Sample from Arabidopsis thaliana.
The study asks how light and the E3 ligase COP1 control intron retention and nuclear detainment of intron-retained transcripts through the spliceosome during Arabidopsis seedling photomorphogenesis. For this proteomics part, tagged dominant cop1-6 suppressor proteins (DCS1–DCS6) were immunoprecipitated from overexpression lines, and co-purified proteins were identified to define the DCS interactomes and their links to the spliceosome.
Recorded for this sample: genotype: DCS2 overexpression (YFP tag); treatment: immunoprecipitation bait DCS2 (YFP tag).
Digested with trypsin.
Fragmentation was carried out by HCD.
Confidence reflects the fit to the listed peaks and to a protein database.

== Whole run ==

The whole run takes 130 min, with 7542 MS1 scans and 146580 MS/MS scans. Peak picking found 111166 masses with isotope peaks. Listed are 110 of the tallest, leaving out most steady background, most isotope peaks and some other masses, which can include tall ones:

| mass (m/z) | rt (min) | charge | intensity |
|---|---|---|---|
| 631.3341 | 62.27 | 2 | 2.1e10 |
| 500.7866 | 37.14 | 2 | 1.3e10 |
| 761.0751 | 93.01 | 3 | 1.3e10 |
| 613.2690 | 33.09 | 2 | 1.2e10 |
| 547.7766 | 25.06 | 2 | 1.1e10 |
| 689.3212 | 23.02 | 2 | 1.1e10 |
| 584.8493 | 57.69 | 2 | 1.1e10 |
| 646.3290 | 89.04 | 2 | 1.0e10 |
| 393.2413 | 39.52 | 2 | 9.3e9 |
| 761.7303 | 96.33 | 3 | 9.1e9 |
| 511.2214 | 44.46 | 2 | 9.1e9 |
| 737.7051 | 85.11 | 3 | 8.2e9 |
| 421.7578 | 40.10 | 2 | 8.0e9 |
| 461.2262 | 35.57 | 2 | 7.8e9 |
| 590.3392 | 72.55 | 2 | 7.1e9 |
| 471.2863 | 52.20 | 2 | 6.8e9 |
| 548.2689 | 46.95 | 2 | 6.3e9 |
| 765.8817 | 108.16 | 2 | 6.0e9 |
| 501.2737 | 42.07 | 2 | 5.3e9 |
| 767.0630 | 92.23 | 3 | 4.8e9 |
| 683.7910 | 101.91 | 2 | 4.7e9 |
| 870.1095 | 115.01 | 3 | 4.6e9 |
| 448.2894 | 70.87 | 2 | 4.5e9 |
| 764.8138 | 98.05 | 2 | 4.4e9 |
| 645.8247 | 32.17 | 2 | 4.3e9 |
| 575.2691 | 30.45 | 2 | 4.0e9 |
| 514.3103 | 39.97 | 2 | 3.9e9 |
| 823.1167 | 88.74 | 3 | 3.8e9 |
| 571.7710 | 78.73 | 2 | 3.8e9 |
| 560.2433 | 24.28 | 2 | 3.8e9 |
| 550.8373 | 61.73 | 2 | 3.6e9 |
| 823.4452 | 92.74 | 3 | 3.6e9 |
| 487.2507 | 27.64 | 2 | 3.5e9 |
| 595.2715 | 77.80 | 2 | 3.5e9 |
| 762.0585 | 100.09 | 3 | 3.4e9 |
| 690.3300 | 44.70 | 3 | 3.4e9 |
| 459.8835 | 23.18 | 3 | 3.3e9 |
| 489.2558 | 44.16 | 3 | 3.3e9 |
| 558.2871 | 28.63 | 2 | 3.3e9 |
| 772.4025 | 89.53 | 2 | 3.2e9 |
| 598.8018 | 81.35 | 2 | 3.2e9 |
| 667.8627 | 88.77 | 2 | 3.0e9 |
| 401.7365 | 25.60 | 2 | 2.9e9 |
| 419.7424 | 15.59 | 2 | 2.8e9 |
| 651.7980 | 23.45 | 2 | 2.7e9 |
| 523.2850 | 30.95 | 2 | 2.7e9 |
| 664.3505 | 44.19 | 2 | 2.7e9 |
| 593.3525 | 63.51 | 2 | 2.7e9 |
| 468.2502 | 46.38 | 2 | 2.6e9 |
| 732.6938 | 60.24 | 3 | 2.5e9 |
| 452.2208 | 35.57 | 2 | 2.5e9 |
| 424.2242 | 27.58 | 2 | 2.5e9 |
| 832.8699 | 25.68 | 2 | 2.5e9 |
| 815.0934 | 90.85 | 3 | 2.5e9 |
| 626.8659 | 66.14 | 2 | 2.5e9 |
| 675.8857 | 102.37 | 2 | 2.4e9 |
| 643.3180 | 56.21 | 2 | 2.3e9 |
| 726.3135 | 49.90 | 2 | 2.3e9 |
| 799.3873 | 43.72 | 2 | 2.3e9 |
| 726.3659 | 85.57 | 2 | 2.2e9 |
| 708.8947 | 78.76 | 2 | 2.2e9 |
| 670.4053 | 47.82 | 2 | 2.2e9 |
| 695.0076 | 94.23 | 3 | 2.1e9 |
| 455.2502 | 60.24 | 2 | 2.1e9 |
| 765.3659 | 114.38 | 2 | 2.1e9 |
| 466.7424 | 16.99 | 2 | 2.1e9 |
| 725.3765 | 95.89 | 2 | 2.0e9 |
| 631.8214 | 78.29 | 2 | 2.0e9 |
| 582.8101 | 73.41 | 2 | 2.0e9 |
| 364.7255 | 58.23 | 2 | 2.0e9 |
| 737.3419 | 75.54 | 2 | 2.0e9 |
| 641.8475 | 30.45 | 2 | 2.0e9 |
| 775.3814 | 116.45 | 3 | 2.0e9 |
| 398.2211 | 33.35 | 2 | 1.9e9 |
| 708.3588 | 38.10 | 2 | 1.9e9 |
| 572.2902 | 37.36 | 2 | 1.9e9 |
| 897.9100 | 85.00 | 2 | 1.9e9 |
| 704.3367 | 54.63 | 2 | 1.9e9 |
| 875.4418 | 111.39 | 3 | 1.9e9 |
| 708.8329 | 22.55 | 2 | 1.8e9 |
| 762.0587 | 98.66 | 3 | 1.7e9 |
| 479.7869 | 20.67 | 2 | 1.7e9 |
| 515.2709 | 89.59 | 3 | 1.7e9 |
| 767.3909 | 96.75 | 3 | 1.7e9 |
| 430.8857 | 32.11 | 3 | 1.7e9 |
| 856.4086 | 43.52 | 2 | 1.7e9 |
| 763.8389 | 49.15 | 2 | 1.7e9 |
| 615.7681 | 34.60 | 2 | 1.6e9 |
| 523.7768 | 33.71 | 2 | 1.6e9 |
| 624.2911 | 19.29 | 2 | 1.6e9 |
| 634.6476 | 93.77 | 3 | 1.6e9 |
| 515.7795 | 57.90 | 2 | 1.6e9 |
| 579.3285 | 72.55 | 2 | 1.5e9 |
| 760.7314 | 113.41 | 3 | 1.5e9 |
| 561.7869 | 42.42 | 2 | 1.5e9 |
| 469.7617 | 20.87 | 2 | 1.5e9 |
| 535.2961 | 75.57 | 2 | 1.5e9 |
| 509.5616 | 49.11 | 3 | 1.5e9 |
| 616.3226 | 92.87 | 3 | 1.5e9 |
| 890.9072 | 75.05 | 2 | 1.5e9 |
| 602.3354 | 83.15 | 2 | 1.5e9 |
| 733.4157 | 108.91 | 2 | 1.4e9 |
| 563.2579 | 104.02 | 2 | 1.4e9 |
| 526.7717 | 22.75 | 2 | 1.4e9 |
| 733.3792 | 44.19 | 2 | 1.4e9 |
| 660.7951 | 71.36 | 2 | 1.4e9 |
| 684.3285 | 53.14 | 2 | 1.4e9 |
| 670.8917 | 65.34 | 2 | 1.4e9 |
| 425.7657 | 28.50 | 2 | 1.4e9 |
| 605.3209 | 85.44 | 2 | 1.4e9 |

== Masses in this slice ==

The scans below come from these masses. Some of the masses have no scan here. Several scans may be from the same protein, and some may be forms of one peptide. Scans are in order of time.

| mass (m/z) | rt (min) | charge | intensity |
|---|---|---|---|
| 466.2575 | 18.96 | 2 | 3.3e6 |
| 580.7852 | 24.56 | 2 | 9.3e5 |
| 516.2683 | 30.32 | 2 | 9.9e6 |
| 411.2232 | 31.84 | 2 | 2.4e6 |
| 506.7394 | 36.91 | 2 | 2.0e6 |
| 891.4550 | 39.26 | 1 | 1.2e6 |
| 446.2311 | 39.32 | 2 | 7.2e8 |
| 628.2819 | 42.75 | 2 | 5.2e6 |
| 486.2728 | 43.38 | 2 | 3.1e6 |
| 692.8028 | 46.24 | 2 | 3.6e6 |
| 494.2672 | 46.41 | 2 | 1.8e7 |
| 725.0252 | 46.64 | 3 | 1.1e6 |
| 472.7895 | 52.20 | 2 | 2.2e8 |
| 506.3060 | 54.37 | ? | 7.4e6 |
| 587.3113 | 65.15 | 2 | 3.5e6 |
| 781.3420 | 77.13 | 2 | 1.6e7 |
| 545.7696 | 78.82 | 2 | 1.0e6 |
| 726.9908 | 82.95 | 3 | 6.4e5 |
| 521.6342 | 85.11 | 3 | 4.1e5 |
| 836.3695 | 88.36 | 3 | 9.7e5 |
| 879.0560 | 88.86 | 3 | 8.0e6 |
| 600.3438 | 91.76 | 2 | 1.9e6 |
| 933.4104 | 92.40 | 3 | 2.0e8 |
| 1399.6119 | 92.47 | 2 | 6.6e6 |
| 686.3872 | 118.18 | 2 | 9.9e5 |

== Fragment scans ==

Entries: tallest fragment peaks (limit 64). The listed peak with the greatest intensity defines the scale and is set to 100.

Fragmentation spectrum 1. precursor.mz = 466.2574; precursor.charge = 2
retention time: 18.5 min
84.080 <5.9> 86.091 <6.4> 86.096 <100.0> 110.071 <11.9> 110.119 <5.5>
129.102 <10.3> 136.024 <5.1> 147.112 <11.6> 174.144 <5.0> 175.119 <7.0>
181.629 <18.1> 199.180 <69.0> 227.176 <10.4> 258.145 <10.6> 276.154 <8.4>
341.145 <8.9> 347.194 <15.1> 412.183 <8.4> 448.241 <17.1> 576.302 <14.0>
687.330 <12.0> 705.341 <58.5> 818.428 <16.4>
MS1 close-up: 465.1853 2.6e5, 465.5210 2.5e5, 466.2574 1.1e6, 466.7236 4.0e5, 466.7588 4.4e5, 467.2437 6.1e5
Best candidate: LIEQTAEK (confident)
Source protein: Protein FREE1 (FREE1, Q9ASS2)
Identified fragments: 84.080 = Imm-K-NH3; 86.096 = Imm-L/I; 129.102 = y1-H2O; 147.112 = y1; 199.180 = a2; 227.176 = b2; 258.145 = y2-H2O; 276.154 = y2; 347.194 = y3; 448.241 = y4; 576.302 = y5; 687.330 = y6-H2O; 705.341 = y6; 818.428 = y7

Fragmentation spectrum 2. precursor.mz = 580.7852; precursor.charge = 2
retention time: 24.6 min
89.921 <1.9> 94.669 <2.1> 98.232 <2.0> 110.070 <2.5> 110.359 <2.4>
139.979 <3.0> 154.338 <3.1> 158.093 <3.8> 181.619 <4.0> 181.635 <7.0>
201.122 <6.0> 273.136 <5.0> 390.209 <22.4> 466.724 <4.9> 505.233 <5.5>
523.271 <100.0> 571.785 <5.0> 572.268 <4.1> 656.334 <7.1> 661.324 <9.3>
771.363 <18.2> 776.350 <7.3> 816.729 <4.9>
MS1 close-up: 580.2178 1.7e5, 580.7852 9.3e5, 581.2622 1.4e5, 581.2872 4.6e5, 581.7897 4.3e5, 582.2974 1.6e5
Best candidate: DLRDGVDASGR (confident)
Source protein: Photosystem II 10 kDa polypeptide, chloroplastic (PSBR, P27202)
Identified fragments: 158.093 = y1-NH3; 201.122 = a2; 390.209 = y4; 505.233 = y5; 523.271 = y10 2+; 571.785 = precursor-H2O 2+; 572.268 = precursor-NH3 2+; 656.334 = b6; 661.324 = y7; 771.363 = b7; 776.350 = y8

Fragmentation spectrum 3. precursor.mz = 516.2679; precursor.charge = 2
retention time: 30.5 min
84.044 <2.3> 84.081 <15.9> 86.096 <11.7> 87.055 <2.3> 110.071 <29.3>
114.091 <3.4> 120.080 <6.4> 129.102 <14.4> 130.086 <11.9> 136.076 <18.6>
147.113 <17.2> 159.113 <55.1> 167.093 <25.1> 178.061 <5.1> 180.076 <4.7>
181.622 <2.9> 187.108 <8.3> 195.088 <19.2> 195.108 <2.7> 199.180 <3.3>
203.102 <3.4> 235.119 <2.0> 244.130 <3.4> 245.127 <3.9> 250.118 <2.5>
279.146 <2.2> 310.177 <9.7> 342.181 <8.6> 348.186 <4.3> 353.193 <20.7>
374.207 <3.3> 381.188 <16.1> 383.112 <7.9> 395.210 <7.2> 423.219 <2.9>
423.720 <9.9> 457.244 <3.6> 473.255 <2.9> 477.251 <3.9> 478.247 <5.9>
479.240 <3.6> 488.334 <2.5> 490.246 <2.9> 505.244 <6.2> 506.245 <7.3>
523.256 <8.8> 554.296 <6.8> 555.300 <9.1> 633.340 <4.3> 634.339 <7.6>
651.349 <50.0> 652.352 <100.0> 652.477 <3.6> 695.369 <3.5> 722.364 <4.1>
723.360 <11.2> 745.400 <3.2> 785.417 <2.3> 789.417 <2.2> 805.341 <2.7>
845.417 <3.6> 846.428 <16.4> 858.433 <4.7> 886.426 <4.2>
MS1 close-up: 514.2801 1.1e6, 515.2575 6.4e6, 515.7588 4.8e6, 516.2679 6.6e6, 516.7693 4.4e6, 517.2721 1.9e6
Best candidate: SVGHPPFYK (confident)
Source protein: NAD(P)H-quinone oxidoreductase subunit O, chloroplastic (ndhO, Q9S829)
Identified fragments: 84.081 = Imm-K-NH3; 110.071 = Imm-H; 120.080 = Imm-F; 129.102 = y1-H2O; 130.086 = y1-NH3; 136.076 = Imm-Y; 147.113 = y1; 159.113 = a2; 187.108 = b2; 244.130 = b3; 279.146 = b6-H2O 2+; 310.177 = y2; 342.181 = int. PPF; 353.193 = a4; 381.188 = b4; 423.219 = y7 2+; 457.244 = y3; 479.240 = int. HPPF; 505.244 = int. PPFY; 554.296 = y4; 651.349 = y5; 722.364 = b7

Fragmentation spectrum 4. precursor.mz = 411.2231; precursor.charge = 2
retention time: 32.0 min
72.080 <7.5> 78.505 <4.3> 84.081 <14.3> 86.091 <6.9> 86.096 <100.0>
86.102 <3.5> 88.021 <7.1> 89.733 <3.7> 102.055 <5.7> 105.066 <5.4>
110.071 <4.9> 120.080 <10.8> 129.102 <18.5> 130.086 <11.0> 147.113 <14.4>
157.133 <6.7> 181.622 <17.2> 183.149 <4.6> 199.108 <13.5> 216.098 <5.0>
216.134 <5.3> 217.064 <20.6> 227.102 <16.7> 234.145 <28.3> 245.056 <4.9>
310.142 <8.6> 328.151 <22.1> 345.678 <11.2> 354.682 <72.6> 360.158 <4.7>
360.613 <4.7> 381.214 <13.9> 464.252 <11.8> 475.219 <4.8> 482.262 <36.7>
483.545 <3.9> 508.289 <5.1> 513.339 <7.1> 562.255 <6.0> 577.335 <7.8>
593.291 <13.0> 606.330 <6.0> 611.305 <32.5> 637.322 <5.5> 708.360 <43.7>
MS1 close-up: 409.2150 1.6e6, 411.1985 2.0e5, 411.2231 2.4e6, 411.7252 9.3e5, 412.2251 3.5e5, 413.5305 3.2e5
Best candidate: LPETFSK (confident)
Source protein: E3 ubiquitin-protein ligase UPL3 (UPL3, Q6WWW4)
Identified fragments: 84.081 = Imm-K-NH3; 86.096 = Imm-L/I; 102.055 = Imm-E; 120.080 = Imm-F; 129.102 = y1-H2O; 130.086 = y1-NH3; 147.113 = y1; 183.149 = a2; 199.108 = int. PE-CO; 216.134 = y2-H2O; 227.102 = int. PE; 234.145 = y2; 310.142 = int. PET-H2O; 328.151 = int. PET; 345.678 = y6-H2O 2+; 354.682 = y6 2+; 381.214 = y3; 464.252 = y4-H2O; 475.219 = int. PETF; 482.262 = y4; 562.255 = int. PETFS; 593.291 = y5-H2O; 611.305 = y5; 708.360 = y6

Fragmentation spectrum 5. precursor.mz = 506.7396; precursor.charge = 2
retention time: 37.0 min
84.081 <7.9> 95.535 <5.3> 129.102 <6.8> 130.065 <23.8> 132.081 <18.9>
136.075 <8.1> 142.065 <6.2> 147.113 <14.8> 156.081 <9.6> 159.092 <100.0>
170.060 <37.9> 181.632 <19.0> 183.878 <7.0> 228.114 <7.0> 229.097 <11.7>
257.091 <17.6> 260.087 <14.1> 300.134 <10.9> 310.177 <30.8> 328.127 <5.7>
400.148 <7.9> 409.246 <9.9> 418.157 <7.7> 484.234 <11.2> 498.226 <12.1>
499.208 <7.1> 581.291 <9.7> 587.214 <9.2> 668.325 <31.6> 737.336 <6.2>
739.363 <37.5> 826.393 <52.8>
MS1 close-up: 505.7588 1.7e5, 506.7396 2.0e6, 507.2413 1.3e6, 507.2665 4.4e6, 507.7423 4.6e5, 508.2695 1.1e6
Best candidate: WSASGDVYK (confident)
Source protein: Photosystem II 10 kDa polypeptide, chloroplastic (PSBR, P27202)
Identified fragments: 84.081 = Imm-K-NH3; 129.102 = y1-H2O; 136.075 = Imm-Y; 147.113 = y1; 159.092 = Imm-W; 260.087 = int. SGD; 310.177 = y2; 409.246 = y3; 498.226 = precursor-NH3 2+; 581.291 = y5; 668.325 = y6; 739.363 = y7; 826.393 = y8

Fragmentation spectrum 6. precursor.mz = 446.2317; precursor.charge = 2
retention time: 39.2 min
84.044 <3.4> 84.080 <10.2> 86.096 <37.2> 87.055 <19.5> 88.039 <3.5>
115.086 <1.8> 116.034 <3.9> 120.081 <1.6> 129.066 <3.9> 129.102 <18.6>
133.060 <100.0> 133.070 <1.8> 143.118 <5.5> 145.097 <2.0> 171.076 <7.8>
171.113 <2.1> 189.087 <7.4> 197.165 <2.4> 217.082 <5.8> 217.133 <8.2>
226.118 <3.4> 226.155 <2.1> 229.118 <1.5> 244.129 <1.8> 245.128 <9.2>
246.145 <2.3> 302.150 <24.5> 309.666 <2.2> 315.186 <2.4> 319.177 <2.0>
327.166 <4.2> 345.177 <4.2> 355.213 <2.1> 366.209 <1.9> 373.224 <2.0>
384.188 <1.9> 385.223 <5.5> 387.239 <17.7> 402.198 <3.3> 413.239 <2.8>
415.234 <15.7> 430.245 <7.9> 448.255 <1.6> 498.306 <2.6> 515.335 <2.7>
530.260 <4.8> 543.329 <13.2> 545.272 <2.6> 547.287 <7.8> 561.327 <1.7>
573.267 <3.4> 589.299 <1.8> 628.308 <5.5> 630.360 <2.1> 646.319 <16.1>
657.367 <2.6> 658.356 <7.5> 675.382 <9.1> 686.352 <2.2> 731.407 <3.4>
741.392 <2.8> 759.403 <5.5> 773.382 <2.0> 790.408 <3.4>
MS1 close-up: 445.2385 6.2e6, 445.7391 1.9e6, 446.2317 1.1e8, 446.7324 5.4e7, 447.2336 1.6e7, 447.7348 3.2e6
Best candidate: TDKPFGIN (confident)
Source protein: Photosystem II 10 kDa polypeptide, chloroplastic (PSBR, P27202)
Identified fragments: 84.080 = Imm-K-NH3; 86.096 = Imm-L/I; 87.055 = Imm-N; 88.039 = Imm-D; 116.034 = y1-NH3; 120.081 = Imm-F; 133.060 = y1; 143.118 = int. GI-CO; 171.113 = int. GI; 189.087 = a2; 217.082 = b2; 217.133 = int. PF-CO; 226.155 = int. KP; 229.118 = y2-NH3; 244.129 = int. DK; 245.128 = int. PF; 246.145 = y2; 302.150 = int. PFG; 327.166 = b3-H2O; 345.177 = b3; 373.224 = int. KPF; 415.234 = int. PFGI; 430.245 = int. KPFG; 530.260 = y5-NH3; 547.287 = y5; 589.299 = b5; 628.308 = b6-H2O; 646.319 = b6; 658.356 = y6-NH3; 675.382 = y6; 731.407 = a7; 741.392 = b7-H2O; 759.403 = b7; 773.382 = y7-NH3; 790.408 = y7

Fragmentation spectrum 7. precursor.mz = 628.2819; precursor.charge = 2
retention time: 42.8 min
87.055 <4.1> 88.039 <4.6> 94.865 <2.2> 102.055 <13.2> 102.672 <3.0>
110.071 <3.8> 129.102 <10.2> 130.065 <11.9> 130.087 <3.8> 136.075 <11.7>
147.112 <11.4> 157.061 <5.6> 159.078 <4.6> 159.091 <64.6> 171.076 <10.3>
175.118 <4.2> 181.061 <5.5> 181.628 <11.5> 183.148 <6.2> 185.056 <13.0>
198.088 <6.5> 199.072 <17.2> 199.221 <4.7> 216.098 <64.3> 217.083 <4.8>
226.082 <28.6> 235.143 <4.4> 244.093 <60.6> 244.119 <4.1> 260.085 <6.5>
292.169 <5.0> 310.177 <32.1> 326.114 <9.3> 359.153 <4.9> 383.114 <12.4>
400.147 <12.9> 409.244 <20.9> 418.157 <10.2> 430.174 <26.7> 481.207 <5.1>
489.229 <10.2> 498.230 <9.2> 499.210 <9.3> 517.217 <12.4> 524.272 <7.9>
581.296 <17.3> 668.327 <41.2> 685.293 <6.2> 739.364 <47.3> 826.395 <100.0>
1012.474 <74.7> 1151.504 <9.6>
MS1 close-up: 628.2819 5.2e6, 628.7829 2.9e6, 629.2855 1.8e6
Relative to scan 5, this peptide measures about 243.08 Da heavier. Shared peaks include that scan's y1, y2, y3, y5, y6, y7 and y8.
Best candidate: NEWSASGDVYK (confident)
Source protein: Photosystem II 10 kDa polypeptide, chloroplastic (PSBR, P27202)
Identified fragments: 87.055 = a1; 88.039 = Imm-D; 102.055 = Imm-E; 129.102 = y1-H2O; 130.087 = y1-NH3; 136.075 = Imm-Y; 147.112 = y1; 159.078 = int. SA; 159.091 = Imm-W; 216.098 = a2; 226.082 = b2-H2O; 244.093 = b2; 310.177 = y2; 409.244 = y3; 430.174 = b3; 498.230 = y9-NH3 2+; 524.272 = y4; 581.296 = y5; 668.327 = y6; 739.364 = y7; 826.395 = y8; 1012.474 = y9

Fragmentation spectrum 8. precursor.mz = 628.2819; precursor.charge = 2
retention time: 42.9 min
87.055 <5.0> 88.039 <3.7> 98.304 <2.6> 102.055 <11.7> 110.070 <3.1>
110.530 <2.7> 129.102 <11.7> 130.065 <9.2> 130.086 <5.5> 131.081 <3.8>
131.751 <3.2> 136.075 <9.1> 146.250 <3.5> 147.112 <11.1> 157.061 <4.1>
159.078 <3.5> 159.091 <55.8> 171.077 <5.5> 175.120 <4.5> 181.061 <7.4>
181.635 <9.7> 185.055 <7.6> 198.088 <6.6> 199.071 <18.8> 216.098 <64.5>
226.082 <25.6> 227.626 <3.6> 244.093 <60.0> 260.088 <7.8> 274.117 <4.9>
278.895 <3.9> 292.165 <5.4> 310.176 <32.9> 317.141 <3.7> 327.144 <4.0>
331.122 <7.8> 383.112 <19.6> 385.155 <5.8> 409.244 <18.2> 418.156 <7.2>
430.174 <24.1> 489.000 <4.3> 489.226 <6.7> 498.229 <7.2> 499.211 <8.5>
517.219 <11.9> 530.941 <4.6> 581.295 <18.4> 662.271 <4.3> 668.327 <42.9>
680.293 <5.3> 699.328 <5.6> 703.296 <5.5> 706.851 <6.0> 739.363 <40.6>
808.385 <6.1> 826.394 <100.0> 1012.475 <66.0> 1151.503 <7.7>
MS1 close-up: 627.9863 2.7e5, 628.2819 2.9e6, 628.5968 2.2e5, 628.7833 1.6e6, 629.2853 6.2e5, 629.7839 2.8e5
Same precursor as scan 7 and at about the same time. The peaks in common include scan 7's y1, y2, y3, y5, y6, y7, y8 and y9.
Best candidate: NEWSASGDVYK (confident)
Source protein: Photosystem II 10 kDa polypeptide, chloroplastic (PSBR, P27202)
Identified fragments: 87.055 = a1; 88.039 = Imm-D; 102.055 = Imm-E; 129.102 = y1-H2O; 130.086 = y1-NH3; 131.081 = int. SA-CO; 136.075 = Imm-Y; 147.112 = y1; 159.078 = int. SA; 159.091 = Imm-W; 216.098 = a2; 226.082 = b2-H2O; 244.093 = b2; 260.088 = int. SGD; 274.117 = int. WS; 292.165 = y2-H2O; 310.176 = y2; 331.122 = int. ASGD; 409.244 = y3; 430.174 = b3; 498.229 = y9-NH3 2+; 581.295 = y5; 668.327 = y6; 739.363 = y7; 808.385 = y8-H2O; 826.394 = y8; 1012.475 = y9

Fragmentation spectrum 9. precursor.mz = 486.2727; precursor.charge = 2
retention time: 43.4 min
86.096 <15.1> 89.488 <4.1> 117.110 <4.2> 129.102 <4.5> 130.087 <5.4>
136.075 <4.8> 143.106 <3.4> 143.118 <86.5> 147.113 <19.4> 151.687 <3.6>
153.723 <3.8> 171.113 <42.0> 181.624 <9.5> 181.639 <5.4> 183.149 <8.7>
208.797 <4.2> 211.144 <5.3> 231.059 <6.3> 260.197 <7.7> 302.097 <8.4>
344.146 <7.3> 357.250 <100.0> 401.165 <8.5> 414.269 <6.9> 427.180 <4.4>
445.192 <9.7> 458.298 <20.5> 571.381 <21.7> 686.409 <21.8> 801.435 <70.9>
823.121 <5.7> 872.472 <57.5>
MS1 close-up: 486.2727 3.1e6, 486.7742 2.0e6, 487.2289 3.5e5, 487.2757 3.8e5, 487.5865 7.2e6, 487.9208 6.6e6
Best candidate: VADDITPLK (confident)
Source protein: Alpha/beta-Hydrolases superfamily protein (MAB16.20, F4K2Y3)
Identified fragments: 86.096 = Imm-L/I; 129.102 = y1-H2O; 130.087 = y1-NH3; 143.118 = a2; 147.113 = y1; 171.113 = b2; 183.149 = int. PL-CO; 211.144 = int. PL; 231.059 = int. DD; 260.197 = y2; 302.097 = int. ADD; 344.146 = int. DDI; 357.250 = y3; 401.165 = b4; 445.192 = int. DDIT; 458.298 = y4; 571.381 = y5; 686.409 = y6; 801.435 = y7; 872.472 = y8

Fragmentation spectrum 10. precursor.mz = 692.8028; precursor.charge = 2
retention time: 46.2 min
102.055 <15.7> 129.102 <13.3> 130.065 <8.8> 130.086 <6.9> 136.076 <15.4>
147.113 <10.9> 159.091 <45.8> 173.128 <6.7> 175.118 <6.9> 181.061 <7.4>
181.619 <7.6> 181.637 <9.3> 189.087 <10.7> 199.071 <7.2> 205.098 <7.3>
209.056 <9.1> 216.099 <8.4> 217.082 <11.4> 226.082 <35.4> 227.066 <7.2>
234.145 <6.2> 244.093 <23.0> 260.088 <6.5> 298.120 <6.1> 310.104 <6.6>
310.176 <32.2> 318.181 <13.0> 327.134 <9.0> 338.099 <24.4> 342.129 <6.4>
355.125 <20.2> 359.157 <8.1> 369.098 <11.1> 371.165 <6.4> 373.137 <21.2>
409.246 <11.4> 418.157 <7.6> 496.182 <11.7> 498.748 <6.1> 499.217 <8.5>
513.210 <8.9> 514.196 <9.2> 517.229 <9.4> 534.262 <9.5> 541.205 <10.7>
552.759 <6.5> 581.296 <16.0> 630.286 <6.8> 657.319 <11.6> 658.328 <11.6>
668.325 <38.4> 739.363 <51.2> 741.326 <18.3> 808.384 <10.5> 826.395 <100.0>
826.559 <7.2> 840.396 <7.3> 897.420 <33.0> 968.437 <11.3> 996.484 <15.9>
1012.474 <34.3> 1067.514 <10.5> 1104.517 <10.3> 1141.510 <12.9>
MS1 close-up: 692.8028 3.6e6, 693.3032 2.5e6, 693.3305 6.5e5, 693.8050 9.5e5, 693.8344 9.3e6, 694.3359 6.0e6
Compared with scan 7, the neutral mass is about 129.04 Da heavier. Recurring here: scan 7's y1, y2, y3, y5, y6, y7, y8 and y9. Moved by the same mass: scan 7's b2 to 373.137 (b3 here).
Best candidate: ENEWSASGDVYK (confident)
Source protein: Photosystem II 10 kDa polypeptide, chloroplastic (PSBR, P27202)
Identified fragments: 102.055 = a1; 129.102 = y1-H2O; 130.086 = y1-NH3; 136.076 = Imm-Y; 147.113 = y1; 159.091 = Imm-W; 216.099 = a2; 226.082 = b2-H2O; 227.066 = b2-NH3; 244.093 = b2; 260.088 = int. SGD; 310.176 = y2; 355.125 = b3-H2O; 359.157 = int. SGDV; 373.137 = b3; 409.246 = y3; 541.205 = b4-H2O; 581.296 = y5; 668.325 = y6; 739.363 = y7; 808.384 = y8-H2O; 826.395 = y8; 1012.474 = y9; 1141.510 = y10

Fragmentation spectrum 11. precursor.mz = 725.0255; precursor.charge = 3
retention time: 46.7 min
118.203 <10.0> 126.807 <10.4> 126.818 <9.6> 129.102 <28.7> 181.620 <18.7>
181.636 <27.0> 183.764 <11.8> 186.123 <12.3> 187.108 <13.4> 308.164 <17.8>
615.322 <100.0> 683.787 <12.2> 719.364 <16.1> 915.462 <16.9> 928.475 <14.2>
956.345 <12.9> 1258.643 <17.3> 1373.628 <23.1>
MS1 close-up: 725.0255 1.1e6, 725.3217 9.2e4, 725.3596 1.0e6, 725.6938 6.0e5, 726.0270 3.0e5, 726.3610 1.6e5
Best candidate: VSMQIGRDEIEDGKPSAANR (probable)
Source protein: E3 ubiquitin-protein ligase UPL3 (UPL3, Q6WWW4)
Identified fragments: 186.123 = int. GK; 187.108 = b2; 308.164 = y6 2+; 615.322 = y6; 915.462 = y9; 928.475 = y17 2+; 1373.628 = b12

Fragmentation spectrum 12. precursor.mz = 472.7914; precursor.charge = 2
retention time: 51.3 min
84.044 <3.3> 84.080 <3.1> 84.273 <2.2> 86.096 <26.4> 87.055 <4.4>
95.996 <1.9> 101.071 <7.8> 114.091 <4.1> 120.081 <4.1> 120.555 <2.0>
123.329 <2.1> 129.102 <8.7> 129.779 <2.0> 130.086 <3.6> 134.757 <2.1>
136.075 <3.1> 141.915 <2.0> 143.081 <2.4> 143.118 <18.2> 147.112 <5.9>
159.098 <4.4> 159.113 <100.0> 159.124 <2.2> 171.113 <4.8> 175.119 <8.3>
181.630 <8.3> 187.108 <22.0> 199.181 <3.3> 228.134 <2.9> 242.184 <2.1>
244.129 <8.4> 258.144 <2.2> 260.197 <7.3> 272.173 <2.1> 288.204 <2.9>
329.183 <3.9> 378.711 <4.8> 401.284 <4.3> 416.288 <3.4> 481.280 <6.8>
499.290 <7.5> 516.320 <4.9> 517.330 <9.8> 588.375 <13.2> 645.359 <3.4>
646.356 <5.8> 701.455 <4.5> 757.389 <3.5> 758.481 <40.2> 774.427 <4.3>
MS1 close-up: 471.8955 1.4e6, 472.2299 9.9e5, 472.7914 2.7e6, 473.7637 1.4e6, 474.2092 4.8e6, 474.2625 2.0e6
Best candidate: SVGLATGVIK (confident)
Source protein: Cytosolic enolase 3 (ENO3, Q9ZW34)
Identified fragments: 84.080 = Imm-K-NH3; 86.096 = Imm-L/I; 129.102 = y1-H2O; 130.086 = y1-NH3; 143.118 = int. GL-CO; 147.112 = y1; 159.113 = a2; 171.113 = int. GL; 187.108 = b2; 244.129 = b3; 258.144 = int. TGV; 260.197 = y2; 329.183 = int. ATGV; 416.288 = y4; 517.330 = y5; 588.375 = y6; 701.455 = y7; 758.481 = y8

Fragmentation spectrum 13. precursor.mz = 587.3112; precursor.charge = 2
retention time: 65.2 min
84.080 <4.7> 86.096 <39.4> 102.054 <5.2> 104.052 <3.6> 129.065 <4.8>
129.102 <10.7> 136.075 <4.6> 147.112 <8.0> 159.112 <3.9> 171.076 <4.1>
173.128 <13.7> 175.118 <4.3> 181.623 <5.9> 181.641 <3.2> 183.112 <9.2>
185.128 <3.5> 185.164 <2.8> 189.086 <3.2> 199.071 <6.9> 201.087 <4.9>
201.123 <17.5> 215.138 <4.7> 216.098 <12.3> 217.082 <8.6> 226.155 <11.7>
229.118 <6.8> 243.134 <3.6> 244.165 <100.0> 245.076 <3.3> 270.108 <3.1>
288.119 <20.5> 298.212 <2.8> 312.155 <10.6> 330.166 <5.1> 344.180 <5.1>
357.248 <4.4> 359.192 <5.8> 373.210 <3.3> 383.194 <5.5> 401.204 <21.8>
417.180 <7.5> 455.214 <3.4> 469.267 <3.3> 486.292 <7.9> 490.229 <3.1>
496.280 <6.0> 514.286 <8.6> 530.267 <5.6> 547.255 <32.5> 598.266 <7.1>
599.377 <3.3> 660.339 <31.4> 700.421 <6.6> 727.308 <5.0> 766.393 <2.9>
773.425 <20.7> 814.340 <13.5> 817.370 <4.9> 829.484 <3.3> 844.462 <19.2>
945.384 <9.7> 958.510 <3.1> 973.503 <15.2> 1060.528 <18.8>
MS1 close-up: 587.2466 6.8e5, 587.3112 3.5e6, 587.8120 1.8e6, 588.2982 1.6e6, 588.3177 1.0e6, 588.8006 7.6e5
Best candidate: ISEALIGMDPK (confident)
Source protein: Cytosolic enolase 3 (ENO3, Q9ZW34)
Identified fragments: 84.080 = Imm-K-NH3; 86.096 = Imm-L/I; 102.054 = Imm-E; 104.052 = Imm-M; 129.102 = y1-H2O; 147.112 = y1; 173.128 = a2; 183.112 = b2-H2O; 185.128 = int. AL; 189.086 = int. SE-CO; 199.071 = int. SE-H2O; 201.087 = int. EA; 201.123 = b2; 217.082 = int. SE; 226.155 = y2-H2O; 244.165 = y2; 270.108 = int. SEA-H2O; 288.119 = int. SEA; 298.212 = int. ALI; 312.155 = b3-H2O; 330.166 = b3; 359.192 = y3; 373.210 = a4; 383.194 = b4-H2O; 401.204 = b4; 417.180 = int. IGMD; 486.292 = a5; 490.229 = y4; 496.280 = b5-H2O; 514.286 = b5; 547.255 = y5; 660.339 = y6; 773.425 = y7; 844.462 = y8; 973.503 = y9; 1060.528 = y10

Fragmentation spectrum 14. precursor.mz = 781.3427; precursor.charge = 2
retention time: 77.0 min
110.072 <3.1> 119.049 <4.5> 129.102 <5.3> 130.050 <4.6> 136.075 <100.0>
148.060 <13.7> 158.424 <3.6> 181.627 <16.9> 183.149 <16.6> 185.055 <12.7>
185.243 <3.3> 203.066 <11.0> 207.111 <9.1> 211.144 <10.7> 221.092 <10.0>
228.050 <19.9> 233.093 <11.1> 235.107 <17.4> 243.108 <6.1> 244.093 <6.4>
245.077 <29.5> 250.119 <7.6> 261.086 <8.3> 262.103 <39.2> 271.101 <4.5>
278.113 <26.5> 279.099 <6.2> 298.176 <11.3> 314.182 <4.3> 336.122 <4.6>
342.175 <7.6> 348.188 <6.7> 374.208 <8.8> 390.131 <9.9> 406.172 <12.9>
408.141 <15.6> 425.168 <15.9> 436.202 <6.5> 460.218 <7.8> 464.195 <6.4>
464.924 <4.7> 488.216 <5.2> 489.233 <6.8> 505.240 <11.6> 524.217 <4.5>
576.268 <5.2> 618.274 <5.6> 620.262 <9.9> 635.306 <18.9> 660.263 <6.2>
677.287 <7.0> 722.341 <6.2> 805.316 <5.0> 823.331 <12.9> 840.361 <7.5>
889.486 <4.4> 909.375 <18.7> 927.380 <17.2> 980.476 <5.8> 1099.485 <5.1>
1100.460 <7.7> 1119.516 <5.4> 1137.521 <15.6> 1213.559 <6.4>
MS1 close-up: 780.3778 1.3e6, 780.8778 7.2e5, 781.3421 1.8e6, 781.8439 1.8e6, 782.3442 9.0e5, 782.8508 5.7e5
Best candidate: YGANVDGYSPIYNE (confident)
Source protein: Photosystem II 10 kDa polypeptide, chloroplastic (PSBR, P27202)
Identified fragments: 130.050 = y1-H2O; 136.075 = Imm-Y; 148.060 = y1; 183.149 = int. PI-CO; 211.144 = int. PI; 221.092 = b2; 243.108 = int. GAN; 244.093 = y2-H2O; 245.077 = y2-NH3; 250.119 = int. YN-CO; 262.103 = y2; 278.113 = int. YN; 298.176 = int. SPI; 336.122 = int. DGY; 342.175 = int. GANV; 374.208 = int. PIY; 406.172 = b4; 408.141 = y3-NH3; 425.168 = y3; 488.216 = b5-NH3; 505.240 = b5; 618.274 = y5-NH3; 620.262 = b6; 635.306 = y5; 660.263 = b7-NH3; 677.287 = b7; 722.341 = y6; 823.331 = b8-NH3; 840.361 = b8; 909.375 = b9-H2O; 927.380 = b9; 1119.516 = b11-H2O; 1137.521 = b11

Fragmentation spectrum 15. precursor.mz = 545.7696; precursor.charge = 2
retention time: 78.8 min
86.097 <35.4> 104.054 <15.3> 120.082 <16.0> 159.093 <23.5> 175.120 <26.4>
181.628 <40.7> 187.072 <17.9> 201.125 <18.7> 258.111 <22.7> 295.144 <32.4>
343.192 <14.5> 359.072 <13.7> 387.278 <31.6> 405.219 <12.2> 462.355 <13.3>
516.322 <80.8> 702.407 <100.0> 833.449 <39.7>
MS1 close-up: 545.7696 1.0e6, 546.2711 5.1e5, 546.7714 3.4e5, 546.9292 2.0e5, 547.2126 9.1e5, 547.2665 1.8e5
Best candidate: EGAMWELVR (confident)
Source protein: Kinesin-like protein KIN-UA (KINUA, Q9FZ06)
Identified fragments: 86.097 = Imm-L/I; 104.054 = Imm-M; 159.093 = Imm-W; 175.120 = y1; 187.072 = b2; 258.111 = b3; 343.192 = y5-NH3 2+; 387.278 = y3; 516.322 = y4; 702.407 = y5; 833.449 = y6

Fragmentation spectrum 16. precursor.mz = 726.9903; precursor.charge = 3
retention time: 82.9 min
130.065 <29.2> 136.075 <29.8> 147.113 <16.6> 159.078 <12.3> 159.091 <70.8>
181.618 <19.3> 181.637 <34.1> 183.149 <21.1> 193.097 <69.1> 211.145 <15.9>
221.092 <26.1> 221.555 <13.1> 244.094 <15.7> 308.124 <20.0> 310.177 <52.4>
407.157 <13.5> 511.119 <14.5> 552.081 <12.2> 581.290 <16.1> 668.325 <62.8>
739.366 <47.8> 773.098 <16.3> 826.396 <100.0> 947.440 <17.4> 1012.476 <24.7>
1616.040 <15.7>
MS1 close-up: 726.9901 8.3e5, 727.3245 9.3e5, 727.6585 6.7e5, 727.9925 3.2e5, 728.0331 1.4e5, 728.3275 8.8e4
Compared with scan 10, the neutral mass is about 794.36 Da heavier. The peaks in common include scan 10's y1, y2, y5, y6, y7, y8 and y9.
Best candidate: GYSPIYNENEWSASGDVYK (confident)
Source protein: Photosystem II 10 kDa polypeptide, chloroplastic (PSBR, P27202)
Identified fragments: 136.075 = Imm-Y; 147.113 = y1; 159.078 = int. SA; 159.091 = Imm-W; 183.149 = int. PI-CO; 193.097 = a2; 211.145 = int. PI; 221.092 = b2; 244.094 = int. NE; 308.124 = b3; 310.177 = y2; 407.157 = int. YNE; 581.290 = y5; 668.325 = y6; 739.366 = y7; 826.396 = y8; 1012.476 = y9

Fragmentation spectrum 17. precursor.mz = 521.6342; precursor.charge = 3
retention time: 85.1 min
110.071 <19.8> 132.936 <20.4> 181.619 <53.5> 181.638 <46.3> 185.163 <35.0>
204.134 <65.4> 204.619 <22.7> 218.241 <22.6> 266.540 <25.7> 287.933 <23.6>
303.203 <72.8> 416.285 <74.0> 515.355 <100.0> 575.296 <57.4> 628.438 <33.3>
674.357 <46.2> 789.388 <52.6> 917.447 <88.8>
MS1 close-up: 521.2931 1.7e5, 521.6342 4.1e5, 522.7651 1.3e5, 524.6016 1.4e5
Best candidate: EGVVHAVDQLVLVGK (probable)
Source protein: E3 ubiquitin-protein ligase UPL3 (UPL3, Q6WWW4)
Identified fragments: 110.071 = Imm-H; 204.134 = y2; 303.203 = y3; 416.285 = y4; 515.355 = y5; 575.296 = b6-H2O; 628.438 = y6; 674.357 = b7-H2O; 789.388 = b8-H2O; 917.447 = b9-H2O

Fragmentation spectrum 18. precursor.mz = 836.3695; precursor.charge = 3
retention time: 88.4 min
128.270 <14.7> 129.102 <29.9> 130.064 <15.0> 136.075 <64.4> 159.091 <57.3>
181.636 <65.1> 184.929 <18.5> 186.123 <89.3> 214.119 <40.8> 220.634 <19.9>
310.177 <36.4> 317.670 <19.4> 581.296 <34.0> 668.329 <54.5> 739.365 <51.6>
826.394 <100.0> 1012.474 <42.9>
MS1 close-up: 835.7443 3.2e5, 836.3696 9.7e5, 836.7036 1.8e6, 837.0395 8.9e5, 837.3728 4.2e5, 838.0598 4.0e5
Relative to scan 16, this peptide measures about 328.14 Da heavier. Recurring here: that scan's y2, y5, y6, y7, y8 and y9.
Best candidate: NVDGYSPIYNENEWSASGDVYK (probable)
Source protein: Photosystem II 10 kDa polypeptide, chloroplastic (PSBR, P27202)
Identified fragments: 129.102 = y1-H2O; 136.075 = Imm-Y; 159.091 = Imm-W; 186.123 = a2; 214.119 = b2; 310.177 = y2; 581.296 = y5; 668.329 = y6; 739.365 = y7; 826.394 = y8; 1012.474 = y9

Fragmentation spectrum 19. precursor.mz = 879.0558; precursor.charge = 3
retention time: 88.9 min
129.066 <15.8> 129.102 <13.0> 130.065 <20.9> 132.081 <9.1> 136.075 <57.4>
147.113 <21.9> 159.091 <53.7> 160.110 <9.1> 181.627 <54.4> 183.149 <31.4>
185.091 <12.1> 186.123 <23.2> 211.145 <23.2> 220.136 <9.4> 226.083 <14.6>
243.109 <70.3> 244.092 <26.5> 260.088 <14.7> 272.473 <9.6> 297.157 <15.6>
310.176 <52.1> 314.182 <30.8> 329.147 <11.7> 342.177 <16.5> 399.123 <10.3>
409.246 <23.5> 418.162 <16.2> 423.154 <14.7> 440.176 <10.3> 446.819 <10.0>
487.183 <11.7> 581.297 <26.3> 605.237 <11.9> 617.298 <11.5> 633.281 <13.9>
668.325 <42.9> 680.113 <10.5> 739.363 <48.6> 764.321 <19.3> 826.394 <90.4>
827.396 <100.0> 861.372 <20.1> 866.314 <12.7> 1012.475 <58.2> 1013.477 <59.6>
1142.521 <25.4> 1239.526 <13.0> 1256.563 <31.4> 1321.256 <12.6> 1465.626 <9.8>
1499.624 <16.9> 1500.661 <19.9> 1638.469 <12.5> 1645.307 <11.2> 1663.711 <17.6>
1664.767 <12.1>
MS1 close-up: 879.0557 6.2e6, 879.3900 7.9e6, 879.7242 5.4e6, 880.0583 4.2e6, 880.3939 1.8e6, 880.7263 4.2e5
Against scan 18, the neutral mass is about 128.06 Da heavier. The peaks in common include that scan's y2, y5, y6, y7, y8 and y9. Shifted by that mass: that scan's b2 to 342.177 (b4 here).
Best candidate: GANVDGYSPIYNENEWSASGDVYK (confident)
Source protein: Photosystem II 10 kDa polypeptide, chloroplastic (PSBR, P27202)
Identified fragments: 129.066 = b2; 129.102 = y1-H2O; 136.075 = Imm-Y; 147.113 = y1; 159.091 = Imm-W; 183.149 = int. PI-CO; 185.091 = int. SP; 211.145 = int. PI; 226.083 = b3-NH3; 243.109 = b3; 244.092 = int. NE; 260.088 = int. SGD; 310.176 = y2; 314.182 = a4; 329.147 = int. NVD; 342.177 = b4; 409.246 = y3; 423.154 = int. DGYS; 440.176 = b5-NH3; 581.297 = y5; 668.325 = y6; 739.363 = y7; 764.321 = b8; 826.394 = y8; 861.372 = b9; 1012.475 = y9; 1013.477 = y9 isotope

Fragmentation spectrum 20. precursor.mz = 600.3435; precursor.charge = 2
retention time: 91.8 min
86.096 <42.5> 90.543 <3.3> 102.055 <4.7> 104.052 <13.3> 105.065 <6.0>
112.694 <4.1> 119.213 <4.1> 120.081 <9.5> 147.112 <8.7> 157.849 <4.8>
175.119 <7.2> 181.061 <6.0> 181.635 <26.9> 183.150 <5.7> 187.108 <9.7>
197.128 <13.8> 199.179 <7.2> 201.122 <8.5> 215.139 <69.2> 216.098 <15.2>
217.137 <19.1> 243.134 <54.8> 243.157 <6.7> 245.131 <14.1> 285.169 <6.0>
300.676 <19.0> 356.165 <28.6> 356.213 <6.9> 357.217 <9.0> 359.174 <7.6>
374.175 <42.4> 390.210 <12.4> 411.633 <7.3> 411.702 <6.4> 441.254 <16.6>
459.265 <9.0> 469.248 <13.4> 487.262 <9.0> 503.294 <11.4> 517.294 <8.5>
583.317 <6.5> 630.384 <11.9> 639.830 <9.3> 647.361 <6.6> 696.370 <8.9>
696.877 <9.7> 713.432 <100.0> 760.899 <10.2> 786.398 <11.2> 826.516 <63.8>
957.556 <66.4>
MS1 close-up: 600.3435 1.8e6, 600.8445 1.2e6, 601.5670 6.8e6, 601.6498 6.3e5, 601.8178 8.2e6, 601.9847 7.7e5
Best candidate: EIMILPIGASR (confident)
Source protein: Cytosolic enolase 3 (ENO3, Q9ZW34)
Identified fragments: 86.096 = Imm-L/I; 102.055 = a1; 104.052 = Imm-M; 175.119 = y1; 215.139 = a2; 216.098 = int. GAS; 217.137 = int. IM-CO; 243.134 = b2; 245.131 = int. IM; 300.676 = y6 2+; 356.165 = b3-H2O; 357.217 = y7 2+; 374.175 = b3; 390.210 = y4; 459.265 = a4; 469.248 = b4-H2O; 487.262 = b4; 503.294 = y5; 583.317 = y6-NH3; 713.432 = y7; 826.516 = y8; 957.556 = y9

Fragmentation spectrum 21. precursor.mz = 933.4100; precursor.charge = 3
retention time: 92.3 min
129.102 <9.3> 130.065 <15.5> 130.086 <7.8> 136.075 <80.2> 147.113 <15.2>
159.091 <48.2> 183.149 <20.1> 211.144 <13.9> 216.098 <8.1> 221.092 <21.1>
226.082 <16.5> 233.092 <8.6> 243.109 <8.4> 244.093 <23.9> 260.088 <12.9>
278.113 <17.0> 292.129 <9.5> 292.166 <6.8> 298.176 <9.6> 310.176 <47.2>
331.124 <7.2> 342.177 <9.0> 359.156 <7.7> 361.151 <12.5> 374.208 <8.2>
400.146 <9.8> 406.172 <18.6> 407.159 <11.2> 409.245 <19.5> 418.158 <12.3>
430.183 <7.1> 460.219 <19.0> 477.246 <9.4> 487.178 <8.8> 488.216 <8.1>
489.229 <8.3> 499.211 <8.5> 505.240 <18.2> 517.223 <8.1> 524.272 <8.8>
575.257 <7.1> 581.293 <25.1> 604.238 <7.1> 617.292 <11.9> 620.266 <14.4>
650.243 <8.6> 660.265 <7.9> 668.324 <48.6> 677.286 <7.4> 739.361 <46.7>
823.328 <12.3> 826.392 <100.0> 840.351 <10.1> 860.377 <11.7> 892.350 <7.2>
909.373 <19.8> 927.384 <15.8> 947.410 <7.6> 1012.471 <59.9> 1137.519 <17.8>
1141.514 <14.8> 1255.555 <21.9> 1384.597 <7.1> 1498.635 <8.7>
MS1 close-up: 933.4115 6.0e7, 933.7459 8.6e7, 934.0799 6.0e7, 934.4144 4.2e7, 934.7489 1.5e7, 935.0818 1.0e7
Against scan 19, this peptide measures about 163.06 Da heavier. The peaks in common include scan 19's y1, y2, y3, y5, y6, y7, y8 and y9. Shifted by that mass: scan 19's b2 to 292.129 (b3 here), b3 to 406.172 (b4 here), b4 to 505.240 (b5 here), b8 to 927.384 (b9 here).
Best candidate: YGANVDGYSPIYNENEWSASGDVYK (confident)
Source protein: Photosystem II 10 kDa polypeptide, chloroplastic (PSBR, P27202)
Identified fragments: 129.102 = y1-H2O; 130.086 = y1-NH3; 136.075 = Imm-Y; 147.113 = y1; 159.091 = Imm-W; 183.149 = int. PI-CO; 211.144 = int. PI; 216.098 = int. ASG; 221.092 = b2; 226.082 = int. NE-H2O; 243.109 = int. GAN; 244.093 = int. NE; 260.088 = int. SGD; 278.113 = int. YN; 292.129 = b3; 292.166 = y2-H2O; 298.176 = int. SPI; 310.176 = y2; 331.124 = int. ASGD; 342.177 = int. GANV; 359.156 = int. SGDV; 374.208 = int. PIY; 406.172 = b4; 409.245 = y3; 477.246 = a5; 487.178 = int. NENE; 488.216 = b5-NH3; 505.240 = b5; 524.272 = y4; 581.293 = y5; 617.292 = int. PIYNE; 620.266 = b6; 660.265 = b7-NH3; 668.324 = y6; 677.286 = b7; 739.361 = y7; 823.328 = b8-NH3; 826.392 = y8; 840.351 = b8; 909.373 = b9-H2O; 927.384 = b9; 1012.471 = y9; 1137.519 = b11; 1141.514 = y10; 1255.555 = y11; 1384.597 = y12; 1498.635 = y13

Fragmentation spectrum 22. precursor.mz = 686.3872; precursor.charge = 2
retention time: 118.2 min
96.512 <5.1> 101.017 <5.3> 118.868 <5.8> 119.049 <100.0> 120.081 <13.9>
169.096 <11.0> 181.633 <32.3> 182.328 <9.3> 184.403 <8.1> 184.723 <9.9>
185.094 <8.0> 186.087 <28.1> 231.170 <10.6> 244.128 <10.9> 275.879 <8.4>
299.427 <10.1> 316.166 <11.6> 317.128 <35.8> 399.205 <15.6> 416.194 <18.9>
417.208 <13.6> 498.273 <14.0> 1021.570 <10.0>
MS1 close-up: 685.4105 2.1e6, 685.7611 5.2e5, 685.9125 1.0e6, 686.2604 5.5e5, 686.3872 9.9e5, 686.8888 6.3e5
Best candidate: ANMVLPVPAFTVL (probable)
Source protein: Cytosolic enolase 3 (ENO3, Q9ZW34)
Identified fragments: 120.081 = Imm-F; 186.087 = b2; 231.170 = y2; 316.166 = int. PAF; 317.128 = b3; 416.194 = b4

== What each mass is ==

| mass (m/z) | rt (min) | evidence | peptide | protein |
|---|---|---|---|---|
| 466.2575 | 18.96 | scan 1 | LIEQTAEK | FREE1 |
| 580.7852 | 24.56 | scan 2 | DLRDGVDASGR | PSBR |
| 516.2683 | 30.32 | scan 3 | SVGHPPFYK | ndhO |
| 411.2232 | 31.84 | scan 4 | LPETFSK | UPL3 |
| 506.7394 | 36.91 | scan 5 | WSASGDVYK | PSBR |
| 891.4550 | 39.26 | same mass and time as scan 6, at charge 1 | TDKPFGIN | PSBR |
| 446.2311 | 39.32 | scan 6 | TDKPFGIN | PSBR |
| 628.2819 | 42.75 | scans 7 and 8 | NEWSASGDVYK | PSBR |
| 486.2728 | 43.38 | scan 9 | VADDITPLK | MAB16.20 |
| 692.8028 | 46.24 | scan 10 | ENEWSASGDVYK | PSBR |
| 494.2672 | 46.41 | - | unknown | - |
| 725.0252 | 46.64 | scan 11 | VSMQIGRDEIEDGKPSAANR | UPL3 |
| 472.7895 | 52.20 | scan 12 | SVGLATGVIK | ENO3 |
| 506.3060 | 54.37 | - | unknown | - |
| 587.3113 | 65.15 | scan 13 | ISEALIGMDPK | ENO3 |
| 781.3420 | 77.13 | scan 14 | YGANVDGYSPIYNE | PSBR |
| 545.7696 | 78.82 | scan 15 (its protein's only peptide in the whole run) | EGAMWELVR | KINUA (rests on one peptide) |
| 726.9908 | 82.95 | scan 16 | GYSPIYNENEWSASGDVYK | PSBR |
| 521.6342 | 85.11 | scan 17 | EGVVHAVDQLVLVGK | UPL3 |
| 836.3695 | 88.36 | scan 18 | NVDGYSPIYNENEWSASGDVYK | PSBR |
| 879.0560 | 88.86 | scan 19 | GANVDGYSPIYNENEWSASGDVYK | PSBR |
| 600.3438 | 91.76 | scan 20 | EIMILPIGASR | ENO3 |
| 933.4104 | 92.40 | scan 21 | YGANVDGYSPIYNENEWSASGDVYK | PSBR |
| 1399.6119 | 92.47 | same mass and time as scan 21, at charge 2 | YGANVDGYSPIYNENEWSASGDVYK | PSBR |
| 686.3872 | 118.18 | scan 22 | ANMVLPVPAFTVL | ENO3 |

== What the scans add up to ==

- Scans 2, 5, 6, 7, 8, 10, 14, 16, 18, 19 and 21: 10 peptides of Photosystem II 10 kDa polypeptide, chloroplastic (PSBR, P27202). These scans cover residues 49-56, 60-70 and 84-108 of its 140 residues.
- Scans 4, 11 and 17: 3 peptides of E3 ubiquitin-protein ligase UPL3 (UPL3, Q6WWW4). These scans cover residues 635-641, 646-660 and 1540-1559 of its 1888 residues.
- Scans 12, 13, 20 and 22: 4 peptides of Cytosolic enolase 3 (ENO3, Q9ZW34). These scans cover residues 117-127, 183-195, 209-219 and 428-437 of its 475 residues.